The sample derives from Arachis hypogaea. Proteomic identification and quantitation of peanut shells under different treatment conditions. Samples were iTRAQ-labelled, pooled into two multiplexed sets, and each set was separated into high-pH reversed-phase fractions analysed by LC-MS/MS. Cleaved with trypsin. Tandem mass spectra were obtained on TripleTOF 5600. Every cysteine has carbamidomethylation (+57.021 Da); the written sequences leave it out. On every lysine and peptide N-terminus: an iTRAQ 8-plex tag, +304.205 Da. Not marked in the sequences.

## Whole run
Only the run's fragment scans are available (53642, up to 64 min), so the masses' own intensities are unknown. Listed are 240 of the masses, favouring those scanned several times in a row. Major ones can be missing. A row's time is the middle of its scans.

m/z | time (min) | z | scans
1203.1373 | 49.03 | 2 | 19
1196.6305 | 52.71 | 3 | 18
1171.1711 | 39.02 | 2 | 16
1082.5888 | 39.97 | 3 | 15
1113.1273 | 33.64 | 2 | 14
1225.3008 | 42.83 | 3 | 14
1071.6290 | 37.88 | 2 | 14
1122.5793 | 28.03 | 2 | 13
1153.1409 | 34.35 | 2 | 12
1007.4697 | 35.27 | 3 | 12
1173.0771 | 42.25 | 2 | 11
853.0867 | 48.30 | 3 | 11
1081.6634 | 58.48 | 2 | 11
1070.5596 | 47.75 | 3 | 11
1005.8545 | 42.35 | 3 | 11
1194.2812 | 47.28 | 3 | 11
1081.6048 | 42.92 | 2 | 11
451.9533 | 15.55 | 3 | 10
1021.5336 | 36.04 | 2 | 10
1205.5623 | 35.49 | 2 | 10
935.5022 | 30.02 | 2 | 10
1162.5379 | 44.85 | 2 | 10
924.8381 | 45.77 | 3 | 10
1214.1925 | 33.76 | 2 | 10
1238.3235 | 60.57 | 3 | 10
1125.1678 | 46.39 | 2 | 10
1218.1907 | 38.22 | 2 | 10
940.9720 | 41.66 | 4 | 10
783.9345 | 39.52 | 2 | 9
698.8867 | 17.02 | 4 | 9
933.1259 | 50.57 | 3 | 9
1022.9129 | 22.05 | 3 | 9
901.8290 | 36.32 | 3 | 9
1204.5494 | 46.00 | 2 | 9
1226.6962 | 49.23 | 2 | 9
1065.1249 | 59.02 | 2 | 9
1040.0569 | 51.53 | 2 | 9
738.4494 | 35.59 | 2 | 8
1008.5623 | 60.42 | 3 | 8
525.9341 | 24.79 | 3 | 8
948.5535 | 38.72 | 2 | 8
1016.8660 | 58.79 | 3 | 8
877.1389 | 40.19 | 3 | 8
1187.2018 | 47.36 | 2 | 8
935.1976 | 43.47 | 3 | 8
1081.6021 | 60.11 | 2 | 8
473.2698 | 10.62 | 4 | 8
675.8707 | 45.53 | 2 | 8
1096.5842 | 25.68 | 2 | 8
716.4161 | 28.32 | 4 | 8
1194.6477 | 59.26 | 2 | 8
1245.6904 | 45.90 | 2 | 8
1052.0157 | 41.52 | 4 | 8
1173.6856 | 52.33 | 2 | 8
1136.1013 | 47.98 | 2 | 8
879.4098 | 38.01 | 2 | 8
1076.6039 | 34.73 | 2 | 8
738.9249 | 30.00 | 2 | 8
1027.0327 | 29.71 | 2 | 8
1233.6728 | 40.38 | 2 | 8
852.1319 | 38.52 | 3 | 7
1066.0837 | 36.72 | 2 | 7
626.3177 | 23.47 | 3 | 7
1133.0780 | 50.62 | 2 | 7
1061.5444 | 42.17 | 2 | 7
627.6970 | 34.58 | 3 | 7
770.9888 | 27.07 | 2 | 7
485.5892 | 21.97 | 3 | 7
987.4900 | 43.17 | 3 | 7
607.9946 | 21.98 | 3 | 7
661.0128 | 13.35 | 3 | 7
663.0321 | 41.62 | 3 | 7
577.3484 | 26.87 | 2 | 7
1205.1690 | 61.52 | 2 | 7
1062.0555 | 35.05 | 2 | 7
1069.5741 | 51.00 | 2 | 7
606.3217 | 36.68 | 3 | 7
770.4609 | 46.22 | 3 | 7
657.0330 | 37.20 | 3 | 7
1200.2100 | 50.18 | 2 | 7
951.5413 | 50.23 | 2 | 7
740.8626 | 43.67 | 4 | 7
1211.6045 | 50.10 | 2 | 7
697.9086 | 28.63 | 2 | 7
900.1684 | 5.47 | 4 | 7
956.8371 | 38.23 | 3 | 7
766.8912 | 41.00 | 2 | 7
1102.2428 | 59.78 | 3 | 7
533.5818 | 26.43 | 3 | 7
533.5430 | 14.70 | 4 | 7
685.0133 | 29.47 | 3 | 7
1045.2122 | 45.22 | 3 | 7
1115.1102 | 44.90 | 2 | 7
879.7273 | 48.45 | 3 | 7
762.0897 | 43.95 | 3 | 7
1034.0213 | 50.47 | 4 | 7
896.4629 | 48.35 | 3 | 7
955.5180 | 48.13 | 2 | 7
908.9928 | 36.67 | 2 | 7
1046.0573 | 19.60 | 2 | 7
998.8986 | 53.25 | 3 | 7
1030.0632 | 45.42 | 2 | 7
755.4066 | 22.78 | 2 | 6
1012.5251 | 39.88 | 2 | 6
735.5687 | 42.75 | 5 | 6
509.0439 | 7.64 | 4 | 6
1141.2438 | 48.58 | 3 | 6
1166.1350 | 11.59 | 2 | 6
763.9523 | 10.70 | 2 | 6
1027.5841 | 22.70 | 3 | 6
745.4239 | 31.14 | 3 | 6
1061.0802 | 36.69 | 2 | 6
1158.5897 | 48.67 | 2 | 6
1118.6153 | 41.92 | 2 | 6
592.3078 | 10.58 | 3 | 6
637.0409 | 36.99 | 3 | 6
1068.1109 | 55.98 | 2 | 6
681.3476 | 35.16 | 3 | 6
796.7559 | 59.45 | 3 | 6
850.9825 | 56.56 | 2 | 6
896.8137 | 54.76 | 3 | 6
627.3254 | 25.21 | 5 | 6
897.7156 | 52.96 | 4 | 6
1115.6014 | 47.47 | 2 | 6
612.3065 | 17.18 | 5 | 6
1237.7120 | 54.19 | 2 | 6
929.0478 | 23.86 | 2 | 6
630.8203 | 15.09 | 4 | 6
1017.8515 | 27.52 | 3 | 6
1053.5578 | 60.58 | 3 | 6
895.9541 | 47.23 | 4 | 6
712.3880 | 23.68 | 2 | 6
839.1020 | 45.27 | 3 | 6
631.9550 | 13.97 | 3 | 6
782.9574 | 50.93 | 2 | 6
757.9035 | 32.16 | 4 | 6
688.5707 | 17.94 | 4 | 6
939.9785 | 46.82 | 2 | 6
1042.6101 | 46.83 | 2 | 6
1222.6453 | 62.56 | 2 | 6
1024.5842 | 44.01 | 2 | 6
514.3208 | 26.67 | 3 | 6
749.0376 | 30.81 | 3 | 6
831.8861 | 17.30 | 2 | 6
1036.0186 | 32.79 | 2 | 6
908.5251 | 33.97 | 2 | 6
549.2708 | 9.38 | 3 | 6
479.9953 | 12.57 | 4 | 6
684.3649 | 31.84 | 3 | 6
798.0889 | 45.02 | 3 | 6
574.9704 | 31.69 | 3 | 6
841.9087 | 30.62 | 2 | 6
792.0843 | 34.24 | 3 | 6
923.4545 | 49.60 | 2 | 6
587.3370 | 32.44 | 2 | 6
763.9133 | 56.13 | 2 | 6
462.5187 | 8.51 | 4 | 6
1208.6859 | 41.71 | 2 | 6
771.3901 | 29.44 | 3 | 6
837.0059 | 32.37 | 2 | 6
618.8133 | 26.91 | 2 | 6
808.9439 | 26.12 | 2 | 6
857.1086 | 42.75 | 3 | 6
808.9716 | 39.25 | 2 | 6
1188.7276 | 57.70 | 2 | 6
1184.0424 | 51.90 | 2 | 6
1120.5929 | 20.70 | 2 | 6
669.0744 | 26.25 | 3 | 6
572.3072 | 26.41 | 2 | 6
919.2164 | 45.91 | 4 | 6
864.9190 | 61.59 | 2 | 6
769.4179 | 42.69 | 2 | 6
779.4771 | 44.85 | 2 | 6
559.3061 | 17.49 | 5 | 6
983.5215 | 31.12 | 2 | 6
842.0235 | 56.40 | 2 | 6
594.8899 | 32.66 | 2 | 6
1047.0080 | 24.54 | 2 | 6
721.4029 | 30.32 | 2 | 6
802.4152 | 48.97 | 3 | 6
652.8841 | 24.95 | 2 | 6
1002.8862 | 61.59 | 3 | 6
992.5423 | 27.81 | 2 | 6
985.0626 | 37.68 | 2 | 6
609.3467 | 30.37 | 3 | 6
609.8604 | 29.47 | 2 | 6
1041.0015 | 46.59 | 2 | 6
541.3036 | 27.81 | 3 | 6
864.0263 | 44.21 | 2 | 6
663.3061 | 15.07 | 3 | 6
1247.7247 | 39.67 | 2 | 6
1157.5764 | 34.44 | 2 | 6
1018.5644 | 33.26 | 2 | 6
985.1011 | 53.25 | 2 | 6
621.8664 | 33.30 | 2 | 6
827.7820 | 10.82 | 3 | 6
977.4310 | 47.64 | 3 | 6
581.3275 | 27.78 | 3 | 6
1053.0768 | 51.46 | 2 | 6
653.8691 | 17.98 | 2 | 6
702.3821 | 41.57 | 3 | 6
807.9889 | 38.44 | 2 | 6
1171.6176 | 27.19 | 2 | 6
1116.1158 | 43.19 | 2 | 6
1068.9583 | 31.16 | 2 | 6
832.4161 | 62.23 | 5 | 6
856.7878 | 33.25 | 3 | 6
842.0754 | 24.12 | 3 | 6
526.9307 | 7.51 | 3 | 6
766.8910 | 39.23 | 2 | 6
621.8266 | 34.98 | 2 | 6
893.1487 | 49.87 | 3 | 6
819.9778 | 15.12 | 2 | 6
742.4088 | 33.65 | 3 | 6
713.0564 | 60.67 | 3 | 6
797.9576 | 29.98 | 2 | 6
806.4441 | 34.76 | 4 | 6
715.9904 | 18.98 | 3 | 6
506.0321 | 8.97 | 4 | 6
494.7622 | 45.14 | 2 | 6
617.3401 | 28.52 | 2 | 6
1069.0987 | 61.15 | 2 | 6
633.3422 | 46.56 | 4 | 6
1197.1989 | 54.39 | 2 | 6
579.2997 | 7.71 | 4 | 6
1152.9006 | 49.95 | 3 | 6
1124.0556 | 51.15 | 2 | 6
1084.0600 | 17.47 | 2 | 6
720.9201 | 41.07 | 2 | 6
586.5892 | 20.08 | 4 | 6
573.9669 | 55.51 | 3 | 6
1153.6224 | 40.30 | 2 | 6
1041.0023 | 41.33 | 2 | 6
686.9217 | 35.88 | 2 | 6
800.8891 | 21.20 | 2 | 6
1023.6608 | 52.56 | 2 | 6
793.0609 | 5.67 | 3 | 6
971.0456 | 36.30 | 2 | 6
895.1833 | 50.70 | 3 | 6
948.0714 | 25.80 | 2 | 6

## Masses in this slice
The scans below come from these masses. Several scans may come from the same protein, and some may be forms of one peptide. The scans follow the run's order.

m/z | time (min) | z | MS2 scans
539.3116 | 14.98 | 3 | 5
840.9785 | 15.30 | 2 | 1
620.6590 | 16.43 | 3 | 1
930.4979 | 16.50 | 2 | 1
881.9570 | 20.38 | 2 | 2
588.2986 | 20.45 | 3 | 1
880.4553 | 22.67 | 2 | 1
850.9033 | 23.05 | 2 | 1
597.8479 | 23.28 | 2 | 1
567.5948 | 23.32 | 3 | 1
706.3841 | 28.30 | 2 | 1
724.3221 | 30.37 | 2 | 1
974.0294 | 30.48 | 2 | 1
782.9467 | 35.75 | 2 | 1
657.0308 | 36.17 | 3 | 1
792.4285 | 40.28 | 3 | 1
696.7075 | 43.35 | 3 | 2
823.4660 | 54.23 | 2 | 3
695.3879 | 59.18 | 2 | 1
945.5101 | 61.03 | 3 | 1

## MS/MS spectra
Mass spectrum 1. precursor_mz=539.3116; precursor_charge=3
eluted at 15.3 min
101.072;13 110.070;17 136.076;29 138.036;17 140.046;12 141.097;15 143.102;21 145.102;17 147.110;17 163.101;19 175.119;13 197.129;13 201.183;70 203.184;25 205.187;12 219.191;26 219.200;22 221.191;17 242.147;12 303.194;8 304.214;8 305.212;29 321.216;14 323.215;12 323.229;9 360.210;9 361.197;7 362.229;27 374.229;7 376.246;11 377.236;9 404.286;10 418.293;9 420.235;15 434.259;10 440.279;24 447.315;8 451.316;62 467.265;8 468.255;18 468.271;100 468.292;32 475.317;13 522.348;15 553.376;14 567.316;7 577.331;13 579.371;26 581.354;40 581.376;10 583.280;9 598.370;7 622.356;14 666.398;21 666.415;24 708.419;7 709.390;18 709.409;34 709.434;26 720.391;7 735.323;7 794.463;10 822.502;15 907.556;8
Best match: YLQLQSGAK
P(correct): 99%
From: K Homology domain-containing protein (Ahy_B06g085850, A0A444YVT5)
Labelled peaks: 101.072 (imm(Q)), 136.076 (imm(Y)), 305.212 (tag ion), 440.279 (a1+), 451.316 (y1+), 468.271 (b1+), 522.348 (y2+), 553.376 (a2+), 579.371 (y3+), 581.354 (b2+), 666.415 (y4+), 709.409 (b3+), 794.463 (y5+), 822.502 (b4+), 907.556 (y6+)

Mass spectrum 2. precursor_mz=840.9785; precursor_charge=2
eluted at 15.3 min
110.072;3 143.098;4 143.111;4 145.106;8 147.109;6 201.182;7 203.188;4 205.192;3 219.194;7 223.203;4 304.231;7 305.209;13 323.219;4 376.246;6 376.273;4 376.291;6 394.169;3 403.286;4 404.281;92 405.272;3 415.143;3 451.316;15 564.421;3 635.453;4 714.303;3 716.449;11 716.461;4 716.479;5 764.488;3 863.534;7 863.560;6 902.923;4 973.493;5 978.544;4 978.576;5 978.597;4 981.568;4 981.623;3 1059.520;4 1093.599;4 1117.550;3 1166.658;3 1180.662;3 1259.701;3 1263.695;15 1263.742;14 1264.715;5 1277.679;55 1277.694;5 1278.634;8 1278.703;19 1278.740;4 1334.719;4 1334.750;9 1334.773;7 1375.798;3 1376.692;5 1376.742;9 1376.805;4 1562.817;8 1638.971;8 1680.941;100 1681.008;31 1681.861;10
Best match: VPSN(+0.98)DVEALK
P(correct): 98%
From: Guanosine nucleotide diphosphate dissociation inhibitor (Ahy_A03g010704, A0A445DN92)
Labelled peaks: 376.291 (a1+), 404.281 (b1+), 415.143 (internal-PSN(+0.98)D), 451.316 (y1+), 764.488 (y4+), 863.560 (y5+), 978.576 (y6+), 1093.599 (y7+), 1117.550 (b8+), 1259.701 (y9-H2O+), 1277.694 (y9+)

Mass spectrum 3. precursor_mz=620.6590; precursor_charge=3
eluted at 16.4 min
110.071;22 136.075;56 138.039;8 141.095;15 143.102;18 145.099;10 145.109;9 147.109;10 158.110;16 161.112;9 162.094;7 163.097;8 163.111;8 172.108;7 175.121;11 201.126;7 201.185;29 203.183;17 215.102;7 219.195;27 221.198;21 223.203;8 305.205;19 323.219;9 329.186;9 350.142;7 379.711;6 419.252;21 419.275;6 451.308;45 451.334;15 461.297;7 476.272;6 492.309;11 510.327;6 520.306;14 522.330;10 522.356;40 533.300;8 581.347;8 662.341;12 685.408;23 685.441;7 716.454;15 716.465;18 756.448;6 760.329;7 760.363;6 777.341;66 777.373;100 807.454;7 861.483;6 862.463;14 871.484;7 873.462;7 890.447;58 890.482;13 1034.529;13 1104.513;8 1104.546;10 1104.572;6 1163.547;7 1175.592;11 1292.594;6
Best match: NGGEDLVDAYAK
P(correct): 99%
From: Serine protease EDA2 (Ahy_A09g041871, A0A445BE09)
Labelled peaks: 136.075 (imm(Y)), 419.252 (b1+), 476.272 (b2+), 522.356 (y2+), 533.300 (b3+), 662.341 (b4+), 685.408 (y3+), 756.448 (y4+), 760.329 (b5-NH3+), 777.373 (b5+), 871.484 (y5+), 890.447 (b6+), 1104.546 (b8+), 1175.592 (b9+)

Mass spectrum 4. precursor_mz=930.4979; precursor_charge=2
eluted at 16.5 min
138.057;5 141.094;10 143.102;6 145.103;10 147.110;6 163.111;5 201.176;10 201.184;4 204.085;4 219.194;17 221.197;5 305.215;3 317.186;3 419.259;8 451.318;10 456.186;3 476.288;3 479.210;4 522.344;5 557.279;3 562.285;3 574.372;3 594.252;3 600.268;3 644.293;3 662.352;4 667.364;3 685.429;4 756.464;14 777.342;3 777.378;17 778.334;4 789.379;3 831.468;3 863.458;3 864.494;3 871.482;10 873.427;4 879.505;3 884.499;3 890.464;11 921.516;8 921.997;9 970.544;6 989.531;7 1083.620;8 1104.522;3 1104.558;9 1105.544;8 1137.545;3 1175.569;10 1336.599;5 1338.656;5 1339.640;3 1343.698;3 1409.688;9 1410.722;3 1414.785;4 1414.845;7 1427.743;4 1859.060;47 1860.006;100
The same neutral mass as scan 3, in a different charge state and at about the same time. Shared peaks include that scan's b1+, b4+, b5+, b6+, b8+, b9+, y4+ and y5+.
Best match: NGGEDLVDAYAK
P(correct): 99%
From: Serine protease EDA2 (Ahy_A09g041871, A0A445BE09)
Labelled peaks: 305.215 (tag ion), 419.259 (b1+), 451.318 (y1+), 476.288 (b2+), 662.352 (b4+), 685.429 (y3+), 756.464 (y4+), 777.378 (b5+), 871.482 (y5+), 873.427 (b6-NH3+), 890.464 (b6+), 921.516 (precursor-H2O++), 921.997 (precursor-NH3++), 970.544 (y6+), 989.531 (b7+), 1083.620 (y7+), 1104.558 (b8+), 1175.569 (b9+), 1338.656 (b10+), 1409.688 (b11+), 1860.006 (precursor+)

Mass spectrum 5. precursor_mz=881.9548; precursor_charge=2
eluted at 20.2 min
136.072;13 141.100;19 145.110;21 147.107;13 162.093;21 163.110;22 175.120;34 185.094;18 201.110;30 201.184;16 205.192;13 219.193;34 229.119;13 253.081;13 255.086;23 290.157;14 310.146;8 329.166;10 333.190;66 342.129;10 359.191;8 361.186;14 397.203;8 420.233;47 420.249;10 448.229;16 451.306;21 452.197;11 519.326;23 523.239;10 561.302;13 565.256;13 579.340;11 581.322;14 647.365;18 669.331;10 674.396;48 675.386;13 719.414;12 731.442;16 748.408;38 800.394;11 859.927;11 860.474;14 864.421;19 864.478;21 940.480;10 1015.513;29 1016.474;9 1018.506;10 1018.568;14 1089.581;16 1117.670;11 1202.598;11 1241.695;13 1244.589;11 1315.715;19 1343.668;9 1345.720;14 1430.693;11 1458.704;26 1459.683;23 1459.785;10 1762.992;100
Best match: DVQTPEDILN(+0.98)ASR
P(correct): 99%
From: Imidazole glycerol phosphate synthase hisHF (Ahy_A07g031270, A0A445C3F2)
Labelled peaks: 175.120 (y1+), 333.190 (y3+), 342.129 (internal-PED), 420.233 (b1+), 561.302 (y5+), 647.365 (b3+), 674.396 (y6+), 748.408 (b4+), 1015.513 (y9+), 1202.598 (b8+), 1244.589 (y11+), 1315.715 (b9+), 1343.668 (y12+)

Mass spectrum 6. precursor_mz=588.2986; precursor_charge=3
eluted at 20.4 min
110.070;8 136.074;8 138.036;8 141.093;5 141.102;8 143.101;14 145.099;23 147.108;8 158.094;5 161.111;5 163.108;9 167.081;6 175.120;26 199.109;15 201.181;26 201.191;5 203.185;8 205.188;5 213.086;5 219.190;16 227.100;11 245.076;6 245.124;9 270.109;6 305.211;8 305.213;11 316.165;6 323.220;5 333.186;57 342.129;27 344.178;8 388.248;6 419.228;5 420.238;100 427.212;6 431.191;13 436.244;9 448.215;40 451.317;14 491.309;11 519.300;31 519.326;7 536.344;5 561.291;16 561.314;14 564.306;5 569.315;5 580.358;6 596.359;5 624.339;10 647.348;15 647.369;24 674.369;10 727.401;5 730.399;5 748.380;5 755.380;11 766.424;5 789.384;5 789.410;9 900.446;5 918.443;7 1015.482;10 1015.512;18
The same neutral mass as scan 5, at another charge and at about the same time. Shared peaks include that scan's b1+, b3+, y1+, y3+, y5+ and y9+.
Best match: DVQTPEDILN(+0.98)ASR
P(correct): 99%
From: Imidazole glycerol phosphate synthase hisHF (Ahy_A07g031270, A0A445C3F2)
Labelled peaks: 158.094 (y1-NH3+), 175.120 (y1+), 199.109 (internal-TP), 227.100 (internal-PE), 245.076 (internal-ED), 245.124 (y2-NH3+), 305.213 (tag ion), 316.165 (y3-NH3+), 333.186 (y3+), 342.129 (internal-PED), 420.238 (b1+), 431.191 (y4-NH3+), 448.215 (y4+), 491.309 (a2+), 519.300 (b2+), 561.291 (y5+), 647.369 (b3+), 730.399 (b4-H2O+), 789.410 (y7+), 900.446 (y8-H2O+), 918.443 (y8+), 1015.512 (y9+)

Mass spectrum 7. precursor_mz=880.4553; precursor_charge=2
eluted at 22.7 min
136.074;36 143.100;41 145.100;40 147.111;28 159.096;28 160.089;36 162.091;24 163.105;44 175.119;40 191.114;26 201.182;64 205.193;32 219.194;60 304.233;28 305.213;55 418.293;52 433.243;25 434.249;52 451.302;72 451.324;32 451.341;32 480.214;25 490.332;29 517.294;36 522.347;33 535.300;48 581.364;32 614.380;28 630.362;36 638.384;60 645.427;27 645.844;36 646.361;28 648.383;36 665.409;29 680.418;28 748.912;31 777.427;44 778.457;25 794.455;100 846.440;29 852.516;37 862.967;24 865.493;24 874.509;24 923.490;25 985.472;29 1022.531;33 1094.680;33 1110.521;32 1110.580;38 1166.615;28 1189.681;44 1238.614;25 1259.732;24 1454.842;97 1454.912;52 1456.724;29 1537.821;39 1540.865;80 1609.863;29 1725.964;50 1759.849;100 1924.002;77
Best match: no confident match

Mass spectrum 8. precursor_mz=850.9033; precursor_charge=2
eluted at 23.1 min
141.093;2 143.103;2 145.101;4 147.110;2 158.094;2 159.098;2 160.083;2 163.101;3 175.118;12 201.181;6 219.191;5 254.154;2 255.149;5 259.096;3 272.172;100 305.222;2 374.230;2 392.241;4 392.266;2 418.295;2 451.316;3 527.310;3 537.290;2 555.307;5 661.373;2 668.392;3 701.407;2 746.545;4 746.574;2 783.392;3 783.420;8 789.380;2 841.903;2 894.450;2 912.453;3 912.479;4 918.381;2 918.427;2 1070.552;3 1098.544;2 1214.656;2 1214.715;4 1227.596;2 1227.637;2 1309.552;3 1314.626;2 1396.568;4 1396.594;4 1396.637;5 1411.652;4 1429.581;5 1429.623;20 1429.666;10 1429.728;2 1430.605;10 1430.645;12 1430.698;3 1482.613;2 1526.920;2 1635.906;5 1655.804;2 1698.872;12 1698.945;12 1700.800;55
Best match: SYLDEWESDPR
P(correct): 99%
From: 3-hydroxyisobutyryl-CoA hydrolase (Ahy_A03g014327, A0A445DXE5)
Labelled peaks: 158.094 (y1-NH3+), 175.118 (y1+), 255.149 (y2-NH3+), 272.172 (y2+), 392.241 (b1+), 527.310 (a2+), 537.290 (b2-H2O+), 555.307 (b2+), 668.392 (b3+), 783.420 (b4+), 841.903 (precursor-H2O++), 894.450 (b5-H2O+), 912.453 (b5+), 918.381 (y7+), 1098.544 (b6+), 1227.596 (b7+), 1309.552 (y10+), 1314.626 (b8+), 1411.652 (b9-H2O+), 1429.623 (b9+), 1700.800 (precursor+)

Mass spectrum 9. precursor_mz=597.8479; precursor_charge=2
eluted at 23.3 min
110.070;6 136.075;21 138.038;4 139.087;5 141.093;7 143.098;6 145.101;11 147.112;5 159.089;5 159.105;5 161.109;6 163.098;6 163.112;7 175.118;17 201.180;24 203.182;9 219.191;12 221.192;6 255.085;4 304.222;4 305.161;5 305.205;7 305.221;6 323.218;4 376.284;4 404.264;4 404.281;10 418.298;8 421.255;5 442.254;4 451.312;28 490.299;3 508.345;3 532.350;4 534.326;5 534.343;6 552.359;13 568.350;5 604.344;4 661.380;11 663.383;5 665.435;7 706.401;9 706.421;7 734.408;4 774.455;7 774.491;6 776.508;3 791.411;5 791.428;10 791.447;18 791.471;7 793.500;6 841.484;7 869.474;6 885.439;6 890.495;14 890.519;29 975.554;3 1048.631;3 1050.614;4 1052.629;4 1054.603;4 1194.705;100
Best match: VGAELVFR
P(correct): 99%
From: rRNA biogenesis protein RRP5 (Ahy_A02g004987, A0A445E5L4)
Labelled peaks: 175.118 (y1+), 305.161 (y2-NH3+), 376.284 (a1+), 404.281 (b1+), 421.255 (y3+), 532.350 (b3+), 534.343 (y4+), 661.380 (b4+), 663.383 (y5+), 734.408 (y6+), 774.455 (b5+), 791.447 (y7+)

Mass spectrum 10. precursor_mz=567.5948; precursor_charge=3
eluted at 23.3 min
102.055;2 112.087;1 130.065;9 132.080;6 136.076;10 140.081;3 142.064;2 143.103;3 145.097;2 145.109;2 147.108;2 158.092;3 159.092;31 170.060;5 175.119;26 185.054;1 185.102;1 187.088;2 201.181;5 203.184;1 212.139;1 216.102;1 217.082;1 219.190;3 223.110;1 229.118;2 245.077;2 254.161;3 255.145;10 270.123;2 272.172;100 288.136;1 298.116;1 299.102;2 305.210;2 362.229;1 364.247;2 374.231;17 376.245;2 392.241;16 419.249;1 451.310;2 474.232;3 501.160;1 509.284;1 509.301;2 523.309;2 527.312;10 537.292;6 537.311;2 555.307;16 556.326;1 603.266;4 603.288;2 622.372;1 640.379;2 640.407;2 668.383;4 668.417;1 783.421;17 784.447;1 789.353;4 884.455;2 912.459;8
The same neutral mass as scan 8, in a different charge state and at about the same time. Shared peaks include scan 8's b1+, b2+, b3+, b4+, b5+, y1+ and y2+.
Best match: SYLDEWESDPR
P(correct): 99%
From: 3-hydroxyisobutyryl-CoA hydrolase (Ahy_A03g014327, A0A445DXE5)
Labelled peaks: 102.055 (imm(E)), 112.087 (imm(R-NH3)), 136.076 (imm(Y)), 158.092 (y1-NH3+), 159.092 (imm(W)), 175.119 (y1+), 217.082 (internal-ES), 229.118 (internal-LD), 245.077 (internal-DE), 254.161 (y2-H2O+), 255.145 (y2-NH3+), 272.172 (y2+), 305.210 (tag ion), 364.247 (a1+), 392.241 (b1+), 474.232 (y4+), 527.312 (a2+), 537.292 (b2-H2O+), 555.307 (b2+), 603.266 (y5+), 640.407 (a3+), 668.383 (b3+), 783.421 (b4+), 789.353 (y6+), 912.459 (b5+)

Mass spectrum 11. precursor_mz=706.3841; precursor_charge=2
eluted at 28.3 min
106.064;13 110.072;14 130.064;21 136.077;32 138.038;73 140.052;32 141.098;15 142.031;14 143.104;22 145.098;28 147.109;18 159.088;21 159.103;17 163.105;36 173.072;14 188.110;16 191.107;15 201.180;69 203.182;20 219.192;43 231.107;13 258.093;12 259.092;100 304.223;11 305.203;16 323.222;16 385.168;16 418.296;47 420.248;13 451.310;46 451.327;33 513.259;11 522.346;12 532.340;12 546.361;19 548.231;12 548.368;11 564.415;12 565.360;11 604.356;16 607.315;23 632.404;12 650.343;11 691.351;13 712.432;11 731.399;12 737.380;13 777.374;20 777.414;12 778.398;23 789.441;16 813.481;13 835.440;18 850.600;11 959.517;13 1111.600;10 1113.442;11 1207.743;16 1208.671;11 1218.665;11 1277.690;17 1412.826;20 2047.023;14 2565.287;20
Best match: no peptide assigned

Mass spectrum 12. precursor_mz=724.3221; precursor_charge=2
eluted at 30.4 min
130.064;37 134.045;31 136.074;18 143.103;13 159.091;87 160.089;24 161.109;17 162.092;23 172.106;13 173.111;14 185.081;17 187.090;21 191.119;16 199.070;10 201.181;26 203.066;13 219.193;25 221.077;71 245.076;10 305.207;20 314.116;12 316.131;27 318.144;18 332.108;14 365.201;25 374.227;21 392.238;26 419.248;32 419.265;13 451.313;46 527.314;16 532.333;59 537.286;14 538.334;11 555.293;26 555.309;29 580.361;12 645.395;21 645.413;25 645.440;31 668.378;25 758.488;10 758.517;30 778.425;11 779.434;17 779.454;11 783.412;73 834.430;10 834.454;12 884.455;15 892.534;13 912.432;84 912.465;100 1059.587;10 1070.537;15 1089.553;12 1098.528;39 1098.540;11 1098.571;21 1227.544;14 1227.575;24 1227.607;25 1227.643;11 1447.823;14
Compared with scan 10, this peptide measures about 253.13 Da lighter. The peaks in common include scan 10's b1+, b2+, b4+ and b5+.
Best match: SYLDEWESD
P(correct): 99%
From: 3-hydroxyisobutyryl-CoA hydrolase (Ahy_A03g014327, A0A445DXE5)
Labelled peaks: 134.045 (y1+), 136.074 (imm(Y)), 159.091 (imm(W)), 203.066 (y2-H2O+), 221.077 (y2+), 332.108 (y3-H2O+), 392.238 (b1+), 527.314 (a2+), 555.309 (b2+), 783.412 (b4+), 912.465 (b5+), 1098.540 (b6+), 1227.575 (b7+)

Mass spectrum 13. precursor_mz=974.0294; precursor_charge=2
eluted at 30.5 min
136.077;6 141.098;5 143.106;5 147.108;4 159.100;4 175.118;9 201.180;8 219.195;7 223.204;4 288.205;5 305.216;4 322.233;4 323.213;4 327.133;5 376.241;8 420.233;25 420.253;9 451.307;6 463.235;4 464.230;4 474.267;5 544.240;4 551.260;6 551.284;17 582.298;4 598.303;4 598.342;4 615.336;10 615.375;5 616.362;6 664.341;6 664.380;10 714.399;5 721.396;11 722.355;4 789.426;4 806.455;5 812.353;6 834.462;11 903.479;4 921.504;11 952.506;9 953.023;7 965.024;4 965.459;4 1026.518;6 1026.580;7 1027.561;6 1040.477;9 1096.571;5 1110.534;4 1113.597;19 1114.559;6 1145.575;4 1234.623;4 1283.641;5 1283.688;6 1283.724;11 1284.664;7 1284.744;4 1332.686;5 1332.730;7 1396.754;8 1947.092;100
Best match: DMLGISPQSVPTLER
P(correct): 99%
From: Phytochrome (phyB, A0A109NWZ2)
Labelled peaks: 175.118 (y1+), 420.233 (b1+), 551.284 (b2+), 615.336 (y5+), 721.396 (b4+), 834.462 (b5+), 903.479 (b6-H2O+), 921.504 (b6+), 965.024 (precursor-H2O++), 1096.571 (y10-NH3+), 1113.597 (y10+), 1283.688 (y12+), 1332.730 (b10+), 1396.754 (y13+)

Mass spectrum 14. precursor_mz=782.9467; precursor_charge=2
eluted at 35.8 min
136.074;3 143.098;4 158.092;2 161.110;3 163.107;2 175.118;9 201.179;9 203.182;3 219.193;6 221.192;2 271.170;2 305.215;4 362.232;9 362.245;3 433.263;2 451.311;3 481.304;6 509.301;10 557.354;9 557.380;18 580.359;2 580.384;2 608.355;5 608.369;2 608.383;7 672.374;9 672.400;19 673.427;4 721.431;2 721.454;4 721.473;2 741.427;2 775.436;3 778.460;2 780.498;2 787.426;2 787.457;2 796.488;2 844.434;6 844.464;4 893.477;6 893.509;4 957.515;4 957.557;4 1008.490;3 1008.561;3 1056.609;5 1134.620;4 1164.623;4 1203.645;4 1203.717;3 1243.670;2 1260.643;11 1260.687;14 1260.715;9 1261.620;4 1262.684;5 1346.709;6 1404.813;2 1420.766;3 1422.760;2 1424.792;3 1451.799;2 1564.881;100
Best match: no confident match

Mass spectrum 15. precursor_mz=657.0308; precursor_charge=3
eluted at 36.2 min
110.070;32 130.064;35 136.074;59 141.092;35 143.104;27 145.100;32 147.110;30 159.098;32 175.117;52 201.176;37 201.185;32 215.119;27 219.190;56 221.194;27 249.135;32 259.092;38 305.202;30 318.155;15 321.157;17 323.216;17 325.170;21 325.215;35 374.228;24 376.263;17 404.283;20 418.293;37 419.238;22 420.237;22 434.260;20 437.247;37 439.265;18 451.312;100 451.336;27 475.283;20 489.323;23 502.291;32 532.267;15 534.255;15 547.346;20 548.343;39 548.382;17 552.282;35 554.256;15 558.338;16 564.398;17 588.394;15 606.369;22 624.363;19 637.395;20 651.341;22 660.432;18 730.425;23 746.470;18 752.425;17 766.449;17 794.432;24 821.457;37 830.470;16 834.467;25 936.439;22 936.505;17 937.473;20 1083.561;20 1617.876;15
Best match: unidentified

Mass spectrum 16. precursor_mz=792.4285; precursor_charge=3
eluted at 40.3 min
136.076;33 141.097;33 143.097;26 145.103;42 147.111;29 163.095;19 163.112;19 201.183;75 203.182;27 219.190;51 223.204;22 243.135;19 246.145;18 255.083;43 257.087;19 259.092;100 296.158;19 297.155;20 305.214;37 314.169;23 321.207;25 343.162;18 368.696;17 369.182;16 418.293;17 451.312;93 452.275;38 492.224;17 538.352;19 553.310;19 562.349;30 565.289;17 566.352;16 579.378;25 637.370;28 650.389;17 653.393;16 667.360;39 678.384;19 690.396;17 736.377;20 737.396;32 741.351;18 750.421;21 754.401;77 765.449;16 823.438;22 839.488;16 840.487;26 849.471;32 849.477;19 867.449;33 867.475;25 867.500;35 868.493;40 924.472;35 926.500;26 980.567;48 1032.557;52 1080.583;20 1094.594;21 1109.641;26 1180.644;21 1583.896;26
Best match: FTNSLLEATGLTDEQK
P(correct): 99%
From: Phytochrome (phyB, A0A109NWZ2)
Labelled peaks: 296.158 (internal-LEA-H2O), 314.169 (internal-LEA), 451.312 (y1+), 452.275 (b1+), 562.349 (y2-NH3+), 579.378 (y2+), 667.360 (b3+), 690.396 (y3-H2O+), 736.377 (b4-H2O+), 754.401 (b4+), 823.438 (y4+), 839.488 (a5+), 849.477 (b5-H2O+), 867.500 (b5+), 924.472 (y5+), 980.567 (b6+), 1094.594 (y7+), 1180.644 (b8+)

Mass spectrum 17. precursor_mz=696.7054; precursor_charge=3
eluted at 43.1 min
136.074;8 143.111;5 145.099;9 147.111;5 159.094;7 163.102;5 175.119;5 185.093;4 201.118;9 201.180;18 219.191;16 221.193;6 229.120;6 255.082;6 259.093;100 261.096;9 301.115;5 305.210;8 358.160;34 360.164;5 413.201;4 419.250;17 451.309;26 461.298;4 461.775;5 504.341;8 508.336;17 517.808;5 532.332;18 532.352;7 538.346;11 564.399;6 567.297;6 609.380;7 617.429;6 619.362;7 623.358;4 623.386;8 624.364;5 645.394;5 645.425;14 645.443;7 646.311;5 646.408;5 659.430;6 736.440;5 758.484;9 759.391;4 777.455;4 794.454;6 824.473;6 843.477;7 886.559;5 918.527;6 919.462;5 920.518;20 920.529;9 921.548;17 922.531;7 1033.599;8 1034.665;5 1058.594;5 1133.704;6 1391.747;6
Best match: GVSAWNFDLDDLK
P(correct): 90%
From: Protein kinase domain-containing protein (Ahy_B09g097333, A0A444XPC4)
Labelled peaks: 159.094 (imm(W)), 305.210 (tag ion), 451.309 (y1+), 461.298 (b2+), 564.399 (y2+), 619.362 (b4+), 794.454 (y4+)

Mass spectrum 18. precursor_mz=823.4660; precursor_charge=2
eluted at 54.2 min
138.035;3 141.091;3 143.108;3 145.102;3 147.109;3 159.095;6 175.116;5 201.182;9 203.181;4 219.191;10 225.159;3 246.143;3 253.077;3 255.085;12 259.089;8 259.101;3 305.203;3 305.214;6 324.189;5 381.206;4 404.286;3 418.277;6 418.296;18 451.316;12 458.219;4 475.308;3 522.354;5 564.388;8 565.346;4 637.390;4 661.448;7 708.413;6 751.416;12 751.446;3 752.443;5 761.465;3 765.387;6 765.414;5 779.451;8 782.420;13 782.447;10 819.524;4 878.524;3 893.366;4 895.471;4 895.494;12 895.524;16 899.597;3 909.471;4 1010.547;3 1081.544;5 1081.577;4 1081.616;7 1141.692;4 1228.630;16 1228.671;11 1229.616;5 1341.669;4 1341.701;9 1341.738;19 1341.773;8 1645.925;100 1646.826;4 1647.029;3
Best match: LFADLPPLWNR
P(correct): 99%
From: Protein kinase domain-containing protein (Ahy_B09g097333, A0A444XPC4)
Labelled peaks: 175.116 (y1+), 418.296 (b1+), 458.219 (y3-NH3+), 751.416 (b4+), 765.414 (y6-NH3+), 782.420 (y6+), 895.524 (y7+), 1010.547 (y8+), 1081.577 (y9+), 1228.630 (y10+), 1645.925 (precursor+)

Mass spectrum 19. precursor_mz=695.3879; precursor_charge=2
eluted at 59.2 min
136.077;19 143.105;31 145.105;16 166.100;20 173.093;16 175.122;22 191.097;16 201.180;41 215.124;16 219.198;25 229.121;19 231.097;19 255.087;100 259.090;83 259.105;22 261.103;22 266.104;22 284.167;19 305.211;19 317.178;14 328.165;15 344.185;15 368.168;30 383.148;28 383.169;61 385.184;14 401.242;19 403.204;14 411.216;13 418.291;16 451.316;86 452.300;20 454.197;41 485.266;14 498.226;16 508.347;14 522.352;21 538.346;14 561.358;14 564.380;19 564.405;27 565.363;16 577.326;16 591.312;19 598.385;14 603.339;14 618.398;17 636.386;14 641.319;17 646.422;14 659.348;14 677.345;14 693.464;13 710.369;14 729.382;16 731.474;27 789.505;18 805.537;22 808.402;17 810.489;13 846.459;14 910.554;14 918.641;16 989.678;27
Best match: no reliable match

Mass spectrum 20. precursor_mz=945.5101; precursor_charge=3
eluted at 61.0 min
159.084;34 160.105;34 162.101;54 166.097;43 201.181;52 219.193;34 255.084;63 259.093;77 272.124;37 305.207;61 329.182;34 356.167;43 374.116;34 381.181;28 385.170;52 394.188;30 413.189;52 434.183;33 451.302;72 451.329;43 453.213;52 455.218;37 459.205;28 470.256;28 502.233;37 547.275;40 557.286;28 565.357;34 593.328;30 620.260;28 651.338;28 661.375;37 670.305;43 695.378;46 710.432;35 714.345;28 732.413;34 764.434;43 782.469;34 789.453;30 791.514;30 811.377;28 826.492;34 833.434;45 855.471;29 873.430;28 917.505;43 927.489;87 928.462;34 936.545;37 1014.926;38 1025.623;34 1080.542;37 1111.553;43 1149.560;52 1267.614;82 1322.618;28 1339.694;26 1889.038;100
Best match: VAGQ(+0.98)AGSDEFVM(+15.99)KIPNNK
P(correct): 40%
From: K Homology domain-containing protein (Ahy_B06g085850, A0A444YVT5), if the peptide is right
Labelled peaks: 565.357 (y2+), 661.375 (b4+), 732.413 (b5+), 789.453 (b6+), 1267.614 (b10+)

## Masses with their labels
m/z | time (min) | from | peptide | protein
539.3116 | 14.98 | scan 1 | YLQLQSGAK | K Homology domain-containing protein (A0A444YVT5)
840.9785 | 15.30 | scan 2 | VPSN(+0.98)DVEALK | Guanosine nucleotide diphosphate dissociation inhibitor (A0A445DN92)
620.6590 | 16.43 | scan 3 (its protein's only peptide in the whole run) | NGGEDLVDAYAK | Serine protease EDA2 (A0A445BE09) (rests on one peptide)
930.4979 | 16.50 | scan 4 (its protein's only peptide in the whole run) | NGGEDLVDAYAK | Serine protease EDA2 (A0A445BE09) (rests on one peptide)
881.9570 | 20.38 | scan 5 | DVQTPEDILN(+0.98)ASR | Imidazole glycerol phosphate synthase hisHF (A0A445C3F2)
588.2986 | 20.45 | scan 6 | DVQTPEDILN(+0.98)ASR | Imidazole glycerol phosphate synthase hisHF (A0A445C3F2)
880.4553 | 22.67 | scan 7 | not assigned | -
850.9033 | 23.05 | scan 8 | SYLDEWESDPR | 3-hydroxyisobutyryl-CoA hydrolase (A0A445DXE5)
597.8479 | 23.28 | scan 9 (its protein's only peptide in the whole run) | VGAELVFR | rRNA biogenesis protein RRP5 (A0A445E5L4) (rests on one peptide)
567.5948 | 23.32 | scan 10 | SYLDEWESDPR | 3-hydroxyisobutyryl-CoA hydrolase (A0A445DXE5)
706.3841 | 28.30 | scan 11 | not assigned | -
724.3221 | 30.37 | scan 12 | SYLDEWESD | 3-hydroxyisobutyryl-CoA hydrolase (A0A445DXE5)
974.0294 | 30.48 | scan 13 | DMLGISPQSVPTLER | phyB
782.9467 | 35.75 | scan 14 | not assigned | -
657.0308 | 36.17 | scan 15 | not assigned | -
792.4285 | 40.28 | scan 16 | FTNSLLEATGLTDEQK | phyB
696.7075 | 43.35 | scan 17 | GVSAWNFDLDDLK | Protein kinase domain-containing protein (A0A444XPC4)
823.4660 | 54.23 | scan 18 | LFADLPPLWNR | Protein kinase domain-containing protein (A0A444XPC4)
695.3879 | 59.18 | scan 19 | not assigned | -
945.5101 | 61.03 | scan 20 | VAGQ(+0.98)AGSDEFVM(+15.99)KIPNNK (only a guess) | K Homology domain-containing protein (A0A444YVT5), if the peptide is right

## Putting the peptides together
- Scans 8, 10 and 12: 2 peptides of 3-hydroxyisobutyryl-CoA hydrolase (Ahy_A03g014327, A0A445DXE5). These scans cover residues 87-97 of its 454 residues.
- Scans 13 and 16: 2 peptides of Phytochrome (phyB, A0A109NWZ2). These scans cover residues 130-144 and 937-952 of its 1151 residues.
- Scans 17 and 18: 2 peptides of Protein kinase domain-containing protein (Ahy_B09g097333, A0A444XPC4). These scans cover residues 293-303 and 336-348 of its 729 residues.